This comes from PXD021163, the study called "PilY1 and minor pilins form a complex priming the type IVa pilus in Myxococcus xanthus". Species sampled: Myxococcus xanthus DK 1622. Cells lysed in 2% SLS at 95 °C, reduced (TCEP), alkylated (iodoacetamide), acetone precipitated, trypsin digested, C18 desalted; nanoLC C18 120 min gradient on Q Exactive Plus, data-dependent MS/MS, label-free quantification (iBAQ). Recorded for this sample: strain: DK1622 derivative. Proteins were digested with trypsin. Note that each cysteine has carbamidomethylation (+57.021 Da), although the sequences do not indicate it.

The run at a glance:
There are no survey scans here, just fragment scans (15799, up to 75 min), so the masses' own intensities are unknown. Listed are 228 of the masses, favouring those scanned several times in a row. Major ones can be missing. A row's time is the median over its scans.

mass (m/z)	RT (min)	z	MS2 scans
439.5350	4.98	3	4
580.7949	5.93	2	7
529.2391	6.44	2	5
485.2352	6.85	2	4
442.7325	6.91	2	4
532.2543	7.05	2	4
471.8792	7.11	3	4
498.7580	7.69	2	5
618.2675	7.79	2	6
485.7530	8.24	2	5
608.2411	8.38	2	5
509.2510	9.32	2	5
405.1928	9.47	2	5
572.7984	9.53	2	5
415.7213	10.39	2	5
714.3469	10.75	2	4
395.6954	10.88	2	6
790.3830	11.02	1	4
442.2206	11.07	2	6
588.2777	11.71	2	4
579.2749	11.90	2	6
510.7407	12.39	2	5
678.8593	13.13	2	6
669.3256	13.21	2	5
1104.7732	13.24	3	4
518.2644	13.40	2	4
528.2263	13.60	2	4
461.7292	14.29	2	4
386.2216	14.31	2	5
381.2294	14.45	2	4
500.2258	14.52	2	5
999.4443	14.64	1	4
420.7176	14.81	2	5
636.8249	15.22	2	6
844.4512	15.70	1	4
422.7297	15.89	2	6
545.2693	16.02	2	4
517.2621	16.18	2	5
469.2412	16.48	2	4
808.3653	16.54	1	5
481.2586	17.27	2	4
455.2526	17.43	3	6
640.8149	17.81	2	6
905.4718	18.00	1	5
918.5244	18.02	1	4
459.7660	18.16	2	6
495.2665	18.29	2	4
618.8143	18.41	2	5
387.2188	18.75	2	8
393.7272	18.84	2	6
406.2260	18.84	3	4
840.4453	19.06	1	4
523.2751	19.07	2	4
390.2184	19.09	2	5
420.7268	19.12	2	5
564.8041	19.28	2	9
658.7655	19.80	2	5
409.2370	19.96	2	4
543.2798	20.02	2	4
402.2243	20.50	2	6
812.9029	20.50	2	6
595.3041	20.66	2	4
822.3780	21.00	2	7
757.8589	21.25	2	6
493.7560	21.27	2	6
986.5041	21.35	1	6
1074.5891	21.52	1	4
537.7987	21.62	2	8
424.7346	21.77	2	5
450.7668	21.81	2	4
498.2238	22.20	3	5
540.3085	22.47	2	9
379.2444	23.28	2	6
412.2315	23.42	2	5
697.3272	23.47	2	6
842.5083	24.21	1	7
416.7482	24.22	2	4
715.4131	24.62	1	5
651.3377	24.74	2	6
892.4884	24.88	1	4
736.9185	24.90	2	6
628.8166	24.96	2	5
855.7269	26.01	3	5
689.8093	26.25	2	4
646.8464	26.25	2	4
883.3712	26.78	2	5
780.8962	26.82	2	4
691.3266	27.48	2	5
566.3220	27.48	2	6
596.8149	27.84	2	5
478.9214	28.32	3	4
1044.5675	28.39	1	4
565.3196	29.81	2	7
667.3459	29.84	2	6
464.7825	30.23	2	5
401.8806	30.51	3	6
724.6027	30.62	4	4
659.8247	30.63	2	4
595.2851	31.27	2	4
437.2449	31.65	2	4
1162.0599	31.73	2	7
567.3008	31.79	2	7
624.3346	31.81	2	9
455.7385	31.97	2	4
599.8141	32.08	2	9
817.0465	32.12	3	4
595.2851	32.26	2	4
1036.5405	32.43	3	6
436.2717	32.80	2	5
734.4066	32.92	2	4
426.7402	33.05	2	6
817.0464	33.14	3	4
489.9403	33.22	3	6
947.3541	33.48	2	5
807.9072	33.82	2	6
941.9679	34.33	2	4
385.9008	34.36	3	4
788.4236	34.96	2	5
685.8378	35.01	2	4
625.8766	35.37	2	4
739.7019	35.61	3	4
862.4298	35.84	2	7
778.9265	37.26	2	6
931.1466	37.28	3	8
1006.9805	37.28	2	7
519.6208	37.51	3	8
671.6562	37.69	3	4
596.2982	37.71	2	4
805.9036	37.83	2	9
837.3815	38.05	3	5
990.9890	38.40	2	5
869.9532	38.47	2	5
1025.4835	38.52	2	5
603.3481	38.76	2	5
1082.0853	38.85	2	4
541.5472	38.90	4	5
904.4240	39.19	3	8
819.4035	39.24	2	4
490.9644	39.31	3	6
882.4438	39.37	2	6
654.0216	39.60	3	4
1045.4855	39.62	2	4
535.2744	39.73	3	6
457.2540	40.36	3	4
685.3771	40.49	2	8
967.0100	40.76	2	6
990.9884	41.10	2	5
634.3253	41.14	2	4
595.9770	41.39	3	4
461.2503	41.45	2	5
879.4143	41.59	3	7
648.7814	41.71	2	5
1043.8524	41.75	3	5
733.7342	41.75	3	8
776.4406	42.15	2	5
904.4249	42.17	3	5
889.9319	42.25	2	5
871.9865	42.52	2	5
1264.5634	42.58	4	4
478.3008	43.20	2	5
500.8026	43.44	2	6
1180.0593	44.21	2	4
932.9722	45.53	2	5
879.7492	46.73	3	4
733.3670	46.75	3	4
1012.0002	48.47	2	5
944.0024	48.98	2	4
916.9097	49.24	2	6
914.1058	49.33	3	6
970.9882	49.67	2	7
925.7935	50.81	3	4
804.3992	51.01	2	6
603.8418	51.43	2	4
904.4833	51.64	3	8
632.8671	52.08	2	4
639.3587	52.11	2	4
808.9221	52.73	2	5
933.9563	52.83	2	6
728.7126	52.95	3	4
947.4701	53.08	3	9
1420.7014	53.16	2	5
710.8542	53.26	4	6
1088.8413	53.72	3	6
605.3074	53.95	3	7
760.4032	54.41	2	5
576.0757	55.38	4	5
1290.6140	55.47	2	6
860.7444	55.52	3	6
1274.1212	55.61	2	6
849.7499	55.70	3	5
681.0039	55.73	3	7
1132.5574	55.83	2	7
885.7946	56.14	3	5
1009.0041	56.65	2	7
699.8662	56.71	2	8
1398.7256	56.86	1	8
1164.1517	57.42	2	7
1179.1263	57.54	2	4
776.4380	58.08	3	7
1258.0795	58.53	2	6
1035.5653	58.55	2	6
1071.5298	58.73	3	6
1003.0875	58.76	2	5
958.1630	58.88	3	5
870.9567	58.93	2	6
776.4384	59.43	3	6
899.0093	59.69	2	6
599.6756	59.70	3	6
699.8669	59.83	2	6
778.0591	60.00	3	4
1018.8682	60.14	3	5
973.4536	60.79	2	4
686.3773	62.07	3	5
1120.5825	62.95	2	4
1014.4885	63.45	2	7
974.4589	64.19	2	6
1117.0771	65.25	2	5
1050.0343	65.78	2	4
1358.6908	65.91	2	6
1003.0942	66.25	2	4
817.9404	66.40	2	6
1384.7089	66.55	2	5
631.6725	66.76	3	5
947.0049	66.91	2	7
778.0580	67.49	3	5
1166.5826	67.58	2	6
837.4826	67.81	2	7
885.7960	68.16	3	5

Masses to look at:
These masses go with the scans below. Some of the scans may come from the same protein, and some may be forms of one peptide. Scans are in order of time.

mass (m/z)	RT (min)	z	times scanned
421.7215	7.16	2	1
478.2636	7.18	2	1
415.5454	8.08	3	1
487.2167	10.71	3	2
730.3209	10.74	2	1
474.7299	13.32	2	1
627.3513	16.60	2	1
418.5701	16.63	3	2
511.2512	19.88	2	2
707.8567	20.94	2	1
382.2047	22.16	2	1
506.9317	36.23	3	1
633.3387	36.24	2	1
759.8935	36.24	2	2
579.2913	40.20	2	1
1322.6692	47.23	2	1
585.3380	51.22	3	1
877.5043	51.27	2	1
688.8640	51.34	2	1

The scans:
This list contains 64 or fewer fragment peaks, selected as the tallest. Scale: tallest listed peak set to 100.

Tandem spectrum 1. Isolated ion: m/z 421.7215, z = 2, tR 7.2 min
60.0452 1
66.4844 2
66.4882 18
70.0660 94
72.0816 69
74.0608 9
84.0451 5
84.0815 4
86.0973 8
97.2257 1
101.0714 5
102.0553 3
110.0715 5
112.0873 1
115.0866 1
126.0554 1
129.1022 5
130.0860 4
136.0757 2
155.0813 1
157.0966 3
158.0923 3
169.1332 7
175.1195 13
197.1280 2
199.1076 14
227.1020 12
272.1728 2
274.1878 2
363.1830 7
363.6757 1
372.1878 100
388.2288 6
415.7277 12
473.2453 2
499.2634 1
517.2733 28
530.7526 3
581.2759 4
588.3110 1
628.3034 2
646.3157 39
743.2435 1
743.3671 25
Ranked matches:
  VPEENVR (almost certain)
Assignments:
175.12: y1
274.19: y2
388.23: y3
517.27: y4
646.32: y5
743.37: y6
372.19: y6++
197.13: b2
158.09: y1-NH3
499.26: y4-H2O
628.30: y5-H2O
363.18: y6-H2O++
363.68: y6-NH3++
169.13: a2
199.11: internal-PE-CO
227.10: internal-PE
70.07: P immonium
72.08: V immonium
84.05: E-H2O immonium
102.06: E immonium
112.09: R-NH3 immonium

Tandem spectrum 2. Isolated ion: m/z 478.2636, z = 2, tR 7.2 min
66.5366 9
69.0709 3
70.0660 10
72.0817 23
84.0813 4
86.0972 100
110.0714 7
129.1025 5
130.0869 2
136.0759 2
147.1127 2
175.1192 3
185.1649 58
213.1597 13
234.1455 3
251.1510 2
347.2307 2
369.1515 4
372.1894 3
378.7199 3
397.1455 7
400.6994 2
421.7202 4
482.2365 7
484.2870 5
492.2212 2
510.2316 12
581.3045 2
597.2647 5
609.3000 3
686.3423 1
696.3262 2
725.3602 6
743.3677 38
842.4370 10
Ranked matches:
  IVGSDHLSK (almost certain)
Assignments:
147.11: y1
234.15: y2
347.23: y3
484.29: y4
686.34: y6
743.37: y7
372.19: y7++
842.44: y8
421.72: y8++
213.16: b2
609.30: b6
129.10: y1-H2O
130.09: y1-NH3
581.30: y5-H2O
725.36: y7-H2O
185.16: a2
251.15: internal-HL
397.15: internal-GSDH
72.08: V immonium
84.08: K-NH3 immonium
86.10: L/I immonium
110.07: H immonium

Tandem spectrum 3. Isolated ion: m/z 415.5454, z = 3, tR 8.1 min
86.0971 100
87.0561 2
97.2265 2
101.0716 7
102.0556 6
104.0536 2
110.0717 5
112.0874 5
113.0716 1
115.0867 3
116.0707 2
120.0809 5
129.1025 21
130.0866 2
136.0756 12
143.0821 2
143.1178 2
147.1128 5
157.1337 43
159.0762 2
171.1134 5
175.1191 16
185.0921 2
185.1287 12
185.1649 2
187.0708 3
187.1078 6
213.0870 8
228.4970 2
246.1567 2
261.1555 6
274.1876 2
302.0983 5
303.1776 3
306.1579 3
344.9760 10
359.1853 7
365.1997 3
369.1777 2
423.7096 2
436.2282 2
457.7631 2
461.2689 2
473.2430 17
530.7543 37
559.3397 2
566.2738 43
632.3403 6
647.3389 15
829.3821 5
Ranked matches:
  LADVEREEGAR (almost certain)
Assignments:
175.12: y1
246.16: y2
303.18: y3
359.19: y6++
423.71: y7++
473.24: y8++
530.75: y9++
566.27: y10++
185.13: b2
829.38: y7-NH3
157.13: a2
159.08: internal-AD-CO
187.07: internal-AD
86.10: L/I immonium
102.06: E immonium
112.09: R-NH3 immonium

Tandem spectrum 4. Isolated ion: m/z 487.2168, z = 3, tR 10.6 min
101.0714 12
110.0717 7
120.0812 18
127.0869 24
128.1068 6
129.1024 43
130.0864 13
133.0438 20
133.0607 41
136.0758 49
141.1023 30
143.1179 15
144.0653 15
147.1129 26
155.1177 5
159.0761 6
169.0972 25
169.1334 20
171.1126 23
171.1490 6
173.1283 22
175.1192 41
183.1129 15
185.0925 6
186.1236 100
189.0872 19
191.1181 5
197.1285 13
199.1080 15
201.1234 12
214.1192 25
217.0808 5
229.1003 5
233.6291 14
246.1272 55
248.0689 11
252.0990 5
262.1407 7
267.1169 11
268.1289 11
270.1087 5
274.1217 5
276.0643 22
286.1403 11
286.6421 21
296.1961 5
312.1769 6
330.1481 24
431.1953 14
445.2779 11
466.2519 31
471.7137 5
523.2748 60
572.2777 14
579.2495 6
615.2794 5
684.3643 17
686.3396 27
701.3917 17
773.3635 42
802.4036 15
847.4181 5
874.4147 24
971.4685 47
Ranked matches:
  NVDCPTSYGPGHR (almost certain)
Assignments:
175.12: y1
312.18: y2
466.25: y4
233.63: y4++
523.27: y5
262.14: y5++
686.34: y6
773.36: y7
874.41: y8
971.47: y9
214.12: b2
186.12: a2
268.13: internal-PTS-H2O
286.14: internal-PTS
110.07: H immonium
133.04: C(cam) immonium
136.08: Y immonium

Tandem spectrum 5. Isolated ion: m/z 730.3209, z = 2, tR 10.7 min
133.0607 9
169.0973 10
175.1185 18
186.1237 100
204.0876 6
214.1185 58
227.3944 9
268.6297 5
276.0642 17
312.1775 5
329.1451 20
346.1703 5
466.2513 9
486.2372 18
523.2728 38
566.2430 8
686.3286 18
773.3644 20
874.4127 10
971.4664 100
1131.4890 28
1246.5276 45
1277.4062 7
Same neutral mass as scan 4, at another charge and at about the same time. The peaks in common include that scan's y1, y2, y4, y5, y6, y7, y8 and y9.
Ranked matches:
  NVDCPTSYGPGHR (almost certain)
Assignments:
175.12: y1
312.18: y2
466.25: y4
523.27: y5
686.33: y6
773.36: y7
874.41: y8
971.47: y9
486.24: y9++
1131.49: y10
1246.53: y11
214.12: b2
329.15: b3
186.12: a2
276.06: internal-DC

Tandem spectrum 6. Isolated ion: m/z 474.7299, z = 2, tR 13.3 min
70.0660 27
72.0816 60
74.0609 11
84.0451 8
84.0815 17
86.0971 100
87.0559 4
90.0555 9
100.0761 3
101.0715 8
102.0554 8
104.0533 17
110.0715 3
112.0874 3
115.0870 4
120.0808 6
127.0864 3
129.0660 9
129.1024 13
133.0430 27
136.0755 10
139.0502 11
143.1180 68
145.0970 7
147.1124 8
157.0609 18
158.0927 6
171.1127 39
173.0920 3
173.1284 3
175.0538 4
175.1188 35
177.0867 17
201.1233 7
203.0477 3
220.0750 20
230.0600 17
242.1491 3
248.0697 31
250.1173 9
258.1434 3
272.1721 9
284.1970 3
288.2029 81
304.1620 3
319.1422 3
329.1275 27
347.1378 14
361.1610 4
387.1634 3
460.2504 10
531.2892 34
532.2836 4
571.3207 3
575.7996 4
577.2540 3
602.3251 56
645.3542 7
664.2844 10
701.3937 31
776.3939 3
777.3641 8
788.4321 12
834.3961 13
Ranked matches:
  CSVAAGDLR (almost certain)
Assignments:
175.12: y1
288.20: y2
460.25: y4
531.29: y5
602.33: y6
701.39: y7
788.43: y8
248.07: b2
347.14: b3
158.09: y1-NH3
230.06: b2-H2O
329.13: b3-H2O
133.04: a1
220.08: a2
319.14: a3
101.07: internal-AG-CO
129.07: internal-AG
143.12: internal-VA-CO
171.11: internal-VA
242.15: internal-VAA
258.14: internal-SVA
72.08: V immonium
86.10: L/I immonium
112.09: R-NH3 immonium

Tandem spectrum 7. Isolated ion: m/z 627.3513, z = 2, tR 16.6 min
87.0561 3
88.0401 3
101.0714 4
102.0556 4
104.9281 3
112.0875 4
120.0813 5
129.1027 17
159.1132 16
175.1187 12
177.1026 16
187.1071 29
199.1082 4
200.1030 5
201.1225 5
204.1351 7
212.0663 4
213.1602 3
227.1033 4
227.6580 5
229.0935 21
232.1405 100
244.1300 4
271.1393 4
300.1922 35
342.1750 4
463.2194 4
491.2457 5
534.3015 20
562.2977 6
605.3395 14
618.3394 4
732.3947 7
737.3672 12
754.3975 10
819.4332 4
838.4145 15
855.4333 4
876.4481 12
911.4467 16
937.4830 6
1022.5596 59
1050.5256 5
Ranked matches:
  SVLVTPGRPDGR (almost certain)
Assignments:
175.12: y1
232.14: y2
754.40: y7
855.43: y8
534.30: y10++
187.11: b2
300.19: b3
1022.56: b10
737.37: y7-NH3
838.41: y8-NH3
937.48: y9-NH3
159.11: a2
618.34: parent-H2O++
199.11: internal-TP
201.12: internal-VT
213.16: internal-VL
88.04: D immonium
112.09: R-NH3 immonium

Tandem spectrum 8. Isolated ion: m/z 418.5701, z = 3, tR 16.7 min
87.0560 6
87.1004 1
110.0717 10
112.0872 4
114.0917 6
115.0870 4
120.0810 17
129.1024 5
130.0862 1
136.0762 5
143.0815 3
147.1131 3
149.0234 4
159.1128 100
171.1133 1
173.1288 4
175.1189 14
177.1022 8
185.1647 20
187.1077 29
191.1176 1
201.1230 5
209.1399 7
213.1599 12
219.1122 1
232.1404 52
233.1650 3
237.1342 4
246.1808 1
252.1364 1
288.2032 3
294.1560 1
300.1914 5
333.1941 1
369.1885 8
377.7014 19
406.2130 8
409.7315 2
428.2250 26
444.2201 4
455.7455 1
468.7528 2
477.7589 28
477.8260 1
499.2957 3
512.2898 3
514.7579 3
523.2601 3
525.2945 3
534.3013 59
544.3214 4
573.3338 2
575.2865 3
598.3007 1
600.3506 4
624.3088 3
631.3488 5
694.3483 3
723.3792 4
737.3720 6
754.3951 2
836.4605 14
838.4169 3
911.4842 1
Same neutral mass as scan 7, in a different charge state and at about the same time. Shared peaks include that scan's b2, b3, y1, y2, y7 and y10++.
Ranked matches:
  SVLVTPGRPDGR (almost certain)
Assignments:
175.12: y1
232.14: y2
444.22: y4
754.40: y7
377.70: y7++
428.23: y8++
477.76: y9++
534.30: y10++
187.11: b2
300.19: b3
737.37: y7-NH3
369.19: y7-NH3++
838.42: y8-NH3
468.75: y9-H2O++
525.29: y10-H2O++
159.11: a2
173.13: internal-VT-CO
185.16: internal-VL-CO
201.12: internal-VT
213.16: internal-VL
523.26: internal-PGRPD
112.09: R-NH3 immonium

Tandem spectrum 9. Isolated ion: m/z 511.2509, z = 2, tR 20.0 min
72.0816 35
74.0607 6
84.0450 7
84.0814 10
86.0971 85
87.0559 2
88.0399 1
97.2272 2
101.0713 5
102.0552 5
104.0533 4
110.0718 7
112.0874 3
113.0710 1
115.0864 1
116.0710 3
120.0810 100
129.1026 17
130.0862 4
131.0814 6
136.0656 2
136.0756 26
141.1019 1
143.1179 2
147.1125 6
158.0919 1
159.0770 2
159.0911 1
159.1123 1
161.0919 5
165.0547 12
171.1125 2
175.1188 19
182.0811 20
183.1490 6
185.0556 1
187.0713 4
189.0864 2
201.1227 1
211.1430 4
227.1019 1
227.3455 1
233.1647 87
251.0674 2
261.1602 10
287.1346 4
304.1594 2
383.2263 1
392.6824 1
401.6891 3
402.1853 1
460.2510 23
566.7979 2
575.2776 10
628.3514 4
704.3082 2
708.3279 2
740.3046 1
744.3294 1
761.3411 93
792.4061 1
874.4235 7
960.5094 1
Ranked matches:
  FIGEDGVER (almost certain)
Assignments:
175.12: y1
304.16: y2
460.25: y4
575.28: y5
761.34: y7
874.42: y8
261.16: b2
158.09: y1-NH3
287.13: y2-NH3
233.16: a2
143.12: internal-IG-CO
159.08: internal-GE-CO
171.11: internal-IG
187.07: internal-GE
72.08: V immonium
84.05: E-H2O immonium
86.10: L/I immonium
88.04: D immonium
102.06: E immonium
112.09: R-NH3 immonium
120.08: F immonium

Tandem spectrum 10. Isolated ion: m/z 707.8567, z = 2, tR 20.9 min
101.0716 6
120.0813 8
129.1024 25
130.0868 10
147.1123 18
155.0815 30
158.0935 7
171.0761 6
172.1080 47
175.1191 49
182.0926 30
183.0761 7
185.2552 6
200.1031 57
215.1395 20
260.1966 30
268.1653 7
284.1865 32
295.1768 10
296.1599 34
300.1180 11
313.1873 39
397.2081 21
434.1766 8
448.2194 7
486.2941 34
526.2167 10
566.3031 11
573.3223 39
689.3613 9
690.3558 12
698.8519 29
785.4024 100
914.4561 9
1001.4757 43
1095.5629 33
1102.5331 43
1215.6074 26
Ranked matches:
  QALTSEPDSPEIK (almost certain)
Assignments:
147.11: y1
260.20: y2
486.29: y4
573.32: y5
785.40: y7
914.46: y8
1001.48: y9
1102.53: y10
1215.61: y11
200.10: b2
313.19: b3
129.10: y1-H2O
130.09: y1-NH3
182.09: b2-H2O
183.08: b2-NH3
295.18: b3-H2O
296.16: b3-NH3
397.21: b4-NH3
101.07: a1
172.11: a2
698.85: parent-H2O++
215.14: internal-LT
300.12: internal-PDS
526.22: internal-PDSPE

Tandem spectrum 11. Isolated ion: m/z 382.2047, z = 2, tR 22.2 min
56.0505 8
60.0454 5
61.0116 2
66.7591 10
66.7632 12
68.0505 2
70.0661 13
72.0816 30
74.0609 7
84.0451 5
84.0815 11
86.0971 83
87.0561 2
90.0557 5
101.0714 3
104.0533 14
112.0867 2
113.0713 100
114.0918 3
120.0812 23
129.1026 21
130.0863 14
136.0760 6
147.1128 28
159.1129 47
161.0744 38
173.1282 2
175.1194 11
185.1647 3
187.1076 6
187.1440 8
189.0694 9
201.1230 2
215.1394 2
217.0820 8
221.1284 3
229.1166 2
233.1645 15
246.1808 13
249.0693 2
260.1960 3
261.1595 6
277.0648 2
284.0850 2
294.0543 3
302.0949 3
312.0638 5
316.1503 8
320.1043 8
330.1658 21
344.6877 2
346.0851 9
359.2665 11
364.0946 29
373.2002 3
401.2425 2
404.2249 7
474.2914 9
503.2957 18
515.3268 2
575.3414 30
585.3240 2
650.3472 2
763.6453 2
Ranked matches:
  GMTDLVK (almost certain)
Assignments:
147.11: y1
246.18: y2
359.27: y3
474.29: y4
575.34: y5
189.07: b2
129.10: y1-H2O
130.09: y1-NH3
344.69: y6-H2O++
161.07: a2
373.20: parent-H2O++
330.17: internal-TDL
72.08: V immonium
74.06: T immonium
84.08: K-NH3 immonium
86.10: L/I immonium
104.05: M immonium

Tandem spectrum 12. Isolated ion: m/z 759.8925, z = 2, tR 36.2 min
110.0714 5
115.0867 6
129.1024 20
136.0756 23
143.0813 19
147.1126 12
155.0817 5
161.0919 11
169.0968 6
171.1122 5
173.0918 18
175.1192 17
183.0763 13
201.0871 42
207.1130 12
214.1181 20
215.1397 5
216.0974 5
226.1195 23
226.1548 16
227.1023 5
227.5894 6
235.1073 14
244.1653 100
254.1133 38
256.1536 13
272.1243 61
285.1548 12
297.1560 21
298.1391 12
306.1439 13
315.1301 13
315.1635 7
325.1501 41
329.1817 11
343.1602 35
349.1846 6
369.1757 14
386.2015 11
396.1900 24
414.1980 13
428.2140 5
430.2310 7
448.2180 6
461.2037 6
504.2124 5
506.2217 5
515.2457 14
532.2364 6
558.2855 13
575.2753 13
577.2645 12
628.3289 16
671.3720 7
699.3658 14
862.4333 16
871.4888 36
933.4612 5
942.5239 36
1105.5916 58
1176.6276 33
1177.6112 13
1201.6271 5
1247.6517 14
Ranked matches:
  EAAAAYALSLQADPK (almost certain)
Assignments:
147.11: y1
244.17: y2
430.23: y4
558.29: y5
671.37: y6
871.49: y8
942.52: y9
1105.59: y10
1176.63: y11
1247.65: y12
201.09: b2
272.12: b3
343.16: b4
414.20: b5
577.26: b6
129.10: y1-H2O
226.15: y2-H2O
183.08: b2-H2O
254.11: b3-H2O
325.15: b4-H2O
396.19: b5-H2O
173.09: a2
315.16: a4
386.20: a5
115.09: internal-AA-CO
143.08: internal-AA
207.11: internal-AY-CO
214.12: internal-AAA
235.11: internal-AY
285.15: internal-AAAA
306.14: internal-AAY
315.13: internal-QAD
329.18: internal-SLQ
428.21: internal-LQAD
136.08: Y immonium

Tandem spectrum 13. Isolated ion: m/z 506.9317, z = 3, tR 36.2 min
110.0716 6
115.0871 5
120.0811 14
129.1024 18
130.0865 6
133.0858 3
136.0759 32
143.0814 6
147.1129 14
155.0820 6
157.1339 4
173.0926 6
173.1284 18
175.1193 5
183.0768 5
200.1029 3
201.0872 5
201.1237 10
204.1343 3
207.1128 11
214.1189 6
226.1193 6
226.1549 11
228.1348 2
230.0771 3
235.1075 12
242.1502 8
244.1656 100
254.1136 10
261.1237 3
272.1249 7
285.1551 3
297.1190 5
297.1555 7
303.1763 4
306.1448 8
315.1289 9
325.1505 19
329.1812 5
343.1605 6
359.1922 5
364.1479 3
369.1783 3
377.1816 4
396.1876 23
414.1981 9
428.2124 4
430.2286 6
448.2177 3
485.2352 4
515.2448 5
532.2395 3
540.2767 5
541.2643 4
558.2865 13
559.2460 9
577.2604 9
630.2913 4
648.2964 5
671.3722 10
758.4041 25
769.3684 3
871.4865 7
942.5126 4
The same neutral mass as scan 12, at another charge and at about the same time. Shared peaks include that scan's b5, b6, y1, y2, y4, y5, y6 and y8.
Ranked matches:
  EAAAAYALSLQADPK (almost certain)
Assignments:
147.11: y1
244.17: y2
359.19: y3
430.23: y4
558.29: y5
671.37: y6
758.40: y7
871.49: y8
201.09: b2
272.12: b3
343.16: b4
414.20: b5
577.26: b6
648.30: b7
129.10: y1-H2O
130.09: y1-NH3
226.15: y2-H2O
540.28: y5-H2O
541.26: y5-NH3
183.08: b2-H2O
254.11: b3-H2O
325.15: b4-H2O
396.19: b5-H2O
559.25: b6-H2O
630.29: b7-H2O
173.09: a2
115.09: internal-AA-CO
143.08: internal-AA
173.13: internal-LS-CO
200.10: internal-QA
201.12: internal-LS
207.11: internal-AY-CO
214.12: internal-AAA
235.11: internal-AY
242.15: internal-LQ
285.16: internal-AAAA
306.14: internal-AAY
315.13: internal-QAD
329.18: internal-SLQ
377.18: internal-AAAY
428.21: internal-LQAD
136.08: Y immonium

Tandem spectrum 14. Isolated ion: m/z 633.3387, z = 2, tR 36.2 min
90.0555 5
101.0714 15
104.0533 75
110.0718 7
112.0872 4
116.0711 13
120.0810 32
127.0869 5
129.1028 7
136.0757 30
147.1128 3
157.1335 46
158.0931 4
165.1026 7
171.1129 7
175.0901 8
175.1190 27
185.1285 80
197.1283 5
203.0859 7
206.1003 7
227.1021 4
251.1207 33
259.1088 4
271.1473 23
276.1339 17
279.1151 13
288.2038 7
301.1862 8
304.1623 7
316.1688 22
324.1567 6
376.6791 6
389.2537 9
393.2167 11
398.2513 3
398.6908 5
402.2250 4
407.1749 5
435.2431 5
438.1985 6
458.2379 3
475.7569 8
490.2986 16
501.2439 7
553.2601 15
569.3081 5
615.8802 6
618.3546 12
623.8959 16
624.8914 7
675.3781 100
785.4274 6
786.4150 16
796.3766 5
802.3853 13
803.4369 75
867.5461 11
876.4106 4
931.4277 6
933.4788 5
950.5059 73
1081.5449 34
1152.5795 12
Ranked matches:
  LAMFQGQTTLR (almost certain)
Assignments:
175.12: y1
288.20: y2
389.25: y3
490.30: y4
618.35: y5
675.38: y6
803.44: y7
402.23: y7++
950.51: y8
475.76: y8++
1081.54: y9
1152.58: y10
185.13: b2
316.17: b3
158.09: y1-NH3
785.43: y7-H2O
786.42: y7-NH3
393.22: y7-H2O++
933.48: y8-NH3
157.13: a2
175.09: internal-AM-CO
203.09: internal-AM
251.12: internal-MF-CO
276.13: internal-FQ
279.12: internal-MF
407.17: internal-MFQ
101.07: Q immonium
104.05: M immonium
112.09: R-NH3 immonium
120.08: F immonium

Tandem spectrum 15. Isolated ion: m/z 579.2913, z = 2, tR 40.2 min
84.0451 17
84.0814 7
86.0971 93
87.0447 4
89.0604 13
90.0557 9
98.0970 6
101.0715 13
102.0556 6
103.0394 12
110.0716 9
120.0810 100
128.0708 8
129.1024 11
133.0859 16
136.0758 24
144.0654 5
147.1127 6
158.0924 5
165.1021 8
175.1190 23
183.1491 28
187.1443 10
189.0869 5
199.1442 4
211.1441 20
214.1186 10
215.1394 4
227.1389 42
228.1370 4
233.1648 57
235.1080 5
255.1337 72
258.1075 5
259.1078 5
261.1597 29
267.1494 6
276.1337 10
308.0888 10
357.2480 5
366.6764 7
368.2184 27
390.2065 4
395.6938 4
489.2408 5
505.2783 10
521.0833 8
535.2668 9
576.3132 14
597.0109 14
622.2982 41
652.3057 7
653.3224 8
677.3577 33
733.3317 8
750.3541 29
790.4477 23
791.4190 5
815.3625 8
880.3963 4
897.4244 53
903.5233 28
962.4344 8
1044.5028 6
Ranked matches:
  LFFQSSCLR (almost certain)
Assignments:
175.12: y1
535.27: y4
622.30: y5
750.35: y6
897.42: y7
1044.50: y8
261.16: b2
158.09: y1-NH3
733.33: y6-NH3
366.68: y6-H2O++
880.40: y7-NH3
233.16: a2
276.13: internal-FQ
84.05: Q-NH3 immonium
86.10: L/I immonium
101.07: Q immonium
120.08: F immonium

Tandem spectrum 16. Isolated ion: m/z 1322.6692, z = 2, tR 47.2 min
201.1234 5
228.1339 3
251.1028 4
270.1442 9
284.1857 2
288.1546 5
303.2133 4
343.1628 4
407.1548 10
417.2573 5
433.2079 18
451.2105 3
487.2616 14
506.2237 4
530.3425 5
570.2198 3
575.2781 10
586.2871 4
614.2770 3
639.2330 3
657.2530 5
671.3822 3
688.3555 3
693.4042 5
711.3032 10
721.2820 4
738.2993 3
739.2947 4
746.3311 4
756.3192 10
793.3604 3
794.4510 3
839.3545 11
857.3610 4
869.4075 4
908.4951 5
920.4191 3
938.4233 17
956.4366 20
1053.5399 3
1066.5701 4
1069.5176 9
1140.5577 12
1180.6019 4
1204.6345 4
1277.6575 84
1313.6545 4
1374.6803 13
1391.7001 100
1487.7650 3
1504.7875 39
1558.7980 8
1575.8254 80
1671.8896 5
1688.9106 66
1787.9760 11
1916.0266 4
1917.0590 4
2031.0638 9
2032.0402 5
Ranked matches:
  SLSYYDQVIAINPNSANTYLNKR (almost certain)
Assignments:
303.21: y2
417.26: y3
530.34: y4
693.40: y5
794.45: y6
908.50: y7
1066.57: y9
1180.60: y10
1277.66: y11
1391.70: y12
1504.79: y13
1575.83: y14
1688.91: y15
1787.98: y16
1916.03: y17
2031.06: y18
201.12: b2
288.15: b3
614.28: b5
857.36: b7
956.44: b8
1069.52: b9
1140.56: b10
1374.68: y12-NH3
1487.77: y13-NH3
1558.80: y14-NH3
1671.89: y15-NH3
270.14: b3-H2O
433.21: b4-H2O
711.30: b6-H2O
839.35: b7-H2O
938.42: b8-H2O
586.29: a5
1313.65: parent-H2O++
228.13: internal-QV
251.10: internal-SY
343.16: internal-DQV
407.15: internal-YDQ
506.22: internal-YDQV
570.22: internal-YYDQ

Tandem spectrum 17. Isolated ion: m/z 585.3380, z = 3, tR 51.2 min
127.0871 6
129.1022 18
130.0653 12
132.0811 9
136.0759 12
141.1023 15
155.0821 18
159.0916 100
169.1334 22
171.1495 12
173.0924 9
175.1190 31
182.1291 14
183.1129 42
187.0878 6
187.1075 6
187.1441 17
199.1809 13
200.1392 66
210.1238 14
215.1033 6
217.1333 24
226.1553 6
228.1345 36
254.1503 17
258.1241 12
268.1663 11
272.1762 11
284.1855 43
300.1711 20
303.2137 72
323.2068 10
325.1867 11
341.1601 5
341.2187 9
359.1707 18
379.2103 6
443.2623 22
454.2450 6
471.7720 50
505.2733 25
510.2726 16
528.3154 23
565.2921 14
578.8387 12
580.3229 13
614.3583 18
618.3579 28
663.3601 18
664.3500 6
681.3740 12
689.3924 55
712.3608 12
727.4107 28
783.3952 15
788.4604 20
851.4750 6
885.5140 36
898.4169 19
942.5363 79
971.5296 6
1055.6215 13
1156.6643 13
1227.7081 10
Ranked matches:
  QVLWATIGPVALSDKR (almost certain)
Assignments:
175.12: y1
303.21: y2
505.27: y4
618.36: y5
689.39: y6
788.46: y7
885.51: y8
443.26: y8++
942.54: y9
471.77: y9++
1055.62: y10
528.32: y10++
1156.66: y11
578.84: y11++
1227.71: y12
614.36: y12++
228.13: b2
341.22: b3
210.12: b2-H2O
323.21: b3-H2O
510.27: b4-NH3
580.32: b5-H2O
681.37: b6-H2O
851.48: b8-H2O
200.14: a2
127.09: internal-GP-CO
155.08: internal-GP
173.09: internal-AT
254.15: internal-GPV
258.12: internal-WA
268.17: internal-IGP
272.18: internal-LW-CO
300.17: internal-LW
325.19: internal-GPVA
341.16: internal-WAT-H2O
359.17: internal-WAT
159.09: W immonium

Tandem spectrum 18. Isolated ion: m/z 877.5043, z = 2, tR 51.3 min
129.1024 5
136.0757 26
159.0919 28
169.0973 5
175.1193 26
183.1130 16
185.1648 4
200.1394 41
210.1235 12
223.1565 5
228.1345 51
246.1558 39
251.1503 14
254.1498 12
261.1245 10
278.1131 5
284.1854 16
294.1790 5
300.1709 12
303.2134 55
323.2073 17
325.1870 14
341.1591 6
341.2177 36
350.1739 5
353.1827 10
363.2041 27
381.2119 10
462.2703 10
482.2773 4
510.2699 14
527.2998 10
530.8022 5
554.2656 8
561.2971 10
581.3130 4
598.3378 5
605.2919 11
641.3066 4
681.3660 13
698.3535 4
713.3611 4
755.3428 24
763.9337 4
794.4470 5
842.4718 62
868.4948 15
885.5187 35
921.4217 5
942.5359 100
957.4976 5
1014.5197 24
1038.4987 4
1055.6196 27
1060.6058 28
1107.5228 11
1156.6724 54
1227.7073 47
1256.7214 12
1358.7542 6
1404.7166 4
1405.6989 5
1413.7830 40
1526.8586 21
The same neutral mass as scan 17, in a different charge state and at about the same time. The peaks in common include scan 17's b3, y1, y2, y8, y9, y10, y11 and y12.
Ranked matches:
  QVLWATIGPVALSDKR (almost certain)
Assignments:
175.12: y1
303.21: y2
885.52: y8
942.54: y9
1055.62: y10
1156.67: y11
1227.71: y12
1413.78: y13
1526.86: y14
763.93: y14++
228.13: b2
341.22: b3
527.30: b4
598.34: b5
210.12: b2-H2O
323.21: b3-H2O
510.27: b4-NH3
581.31: b5-NH3
681.37: b6-H2O
794.45: b7-H2O
200.14: a2
868.49: parent-H2O++
254.15: internal-GPV
300.17: internal-LW
325.19: internal-GPVA
159.09: W immonium

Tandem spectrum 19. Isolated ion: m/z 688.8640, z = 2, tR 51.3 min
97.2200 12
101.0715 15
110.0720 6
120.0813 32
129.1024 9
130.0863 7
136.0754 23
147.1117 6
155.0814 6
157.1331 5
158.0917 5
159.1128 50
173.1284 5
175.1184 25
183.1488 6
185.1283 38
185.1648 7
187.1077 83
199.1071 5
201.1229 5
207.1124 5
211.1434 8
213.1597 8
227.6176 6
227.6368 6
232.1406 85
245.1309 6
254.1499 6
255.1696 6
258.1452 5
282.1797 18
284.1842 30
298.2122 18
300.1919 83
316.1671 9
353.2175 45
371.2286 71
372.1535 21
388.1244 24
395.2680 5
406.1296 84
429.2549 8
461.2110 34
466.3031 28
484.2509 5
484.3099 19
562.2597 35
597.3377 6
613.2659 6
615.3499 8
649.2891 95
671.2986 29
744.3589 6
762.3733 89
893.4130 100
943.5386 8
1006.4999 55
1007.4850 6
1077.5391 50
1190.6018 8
Ranked matches:
  SVIALMLSTGGDGR (almost certain)
Assignments:
175.12: y1
232.14: y2
461.21: y5
562.26: y6
649.29: y7
762.37: y8
893.41: y9
1006.50: y10
1077.54: y11
187.11: b2
300.19: b3
371.23: b4
484.31: b5
615.35: b6
158.09: y1-NH3
744.36: y8-H2O
282.18: b3-H2O
353.22: b4-H2O
466.30: b5-H2O
597.34: b6-H2O
159.11: a2
157.13: internal-IA-CO
173.13: internal-LS-CO
185.13: internal-IA
185.16: internal-VI-CO
201.12: internal-LS
213.16: internal-VI
245.13: internal-LM
298.21: internal-IAL
316.17: internal-ALM
429.25: internal-IALM

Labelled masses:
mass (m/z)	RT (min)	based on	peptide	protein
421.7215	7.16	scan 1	VPEENVR	Lipoprotein (Q1CWJ7)
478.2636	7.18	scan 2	IVGSDHLSK	Tetratricopeptide repeat protein (Q1D4P0)
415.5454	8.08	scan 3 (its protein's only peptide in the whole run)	LADVEREEGAR	Lipoprotein (Q1DCQ6) (rests on one peptide)
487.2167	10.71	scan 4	NVDCPTSYGPGHR	Lipoprotein (Q1D5A1)
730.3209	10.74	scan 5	NVDCPTSYGPGHR	Lipoprotein (Q1D5A1)
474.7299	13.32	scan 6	CSVAAGDLR	Lipoprotein (Q1D5A1)
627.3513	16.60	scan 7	SVLVTPGRPDGR	TPR domain protein (Q1CZI6)
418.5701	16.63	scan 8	SVLVTPGRPDGR	TPR domain protein (Q1CZI6)
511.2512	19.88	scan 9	FIGEDGVER	Lipoprotein (Q1CWJ7)
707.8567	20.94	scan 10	QALTSEPDSPEIK	TPR domain protein (Q1CZI6)
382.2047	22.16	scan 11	GMTDLVK	TPR domain protein (Q1CZI6)
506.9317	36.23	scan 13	EAAAAYALSLQADPK	Tetratricopeptide repeat protein (Q1D4P0)
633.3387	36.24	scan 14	LAMFQGQTTLR	Lipoprotein (Q1D5A1)
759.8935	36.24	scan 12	EAAAAYALSLQADPK	Tetratricopeptide repeat protein (Q1D4P0)
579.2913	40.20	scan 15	LFFQSSCLR	Lipoprotein (Q1D5A1)
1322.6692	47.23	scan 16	SLSYYDQVIAINPNSANTYLNKR	Tetratricopeptide repeat protein (Q1D4P0)
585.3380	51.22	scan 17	QVLWATIGPVALSDKR	Lipoprotein (Q1D5A1)
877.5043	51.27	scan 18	QVLWATIGPVALSDKR	Lipoprotein (Q1D5A1)
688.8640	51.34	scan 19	SVIALMLSTGGDGR	TPR domain protein (Q1CZI6)

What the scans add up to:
- Scans 1 and 9: 2 peptides of Lipoprotein (MXAN_7113, Q1CWJ7). These scans cover residues 173-179 and 221-229 of its 423 residues.
- Scans 2, 12, 13 and 16: 3 peptides of Tetratricopeptide repeat protein (MXAN_4208, Q1D4P0). These scans cover residues 35-43, 48-62 and 166-188 of its 261 residues.
- Scans 4, 5, 6, 14, 15, 17 and 18: 5 peptides of Lipoprotein (MXAN_3992, Q1D5A1). These scans cover residues 121-131, 275-290, 306-318, 383-391 and 403-411 of its 426 residues.
- Scans 7, 8, 10, 11 and 19: 4 peptides of TPR domain protein (MXAN_6052, Q1CZI6). These scans cover residues 42-54, 307-318, 343-349 and 440-453 of its 485 residues.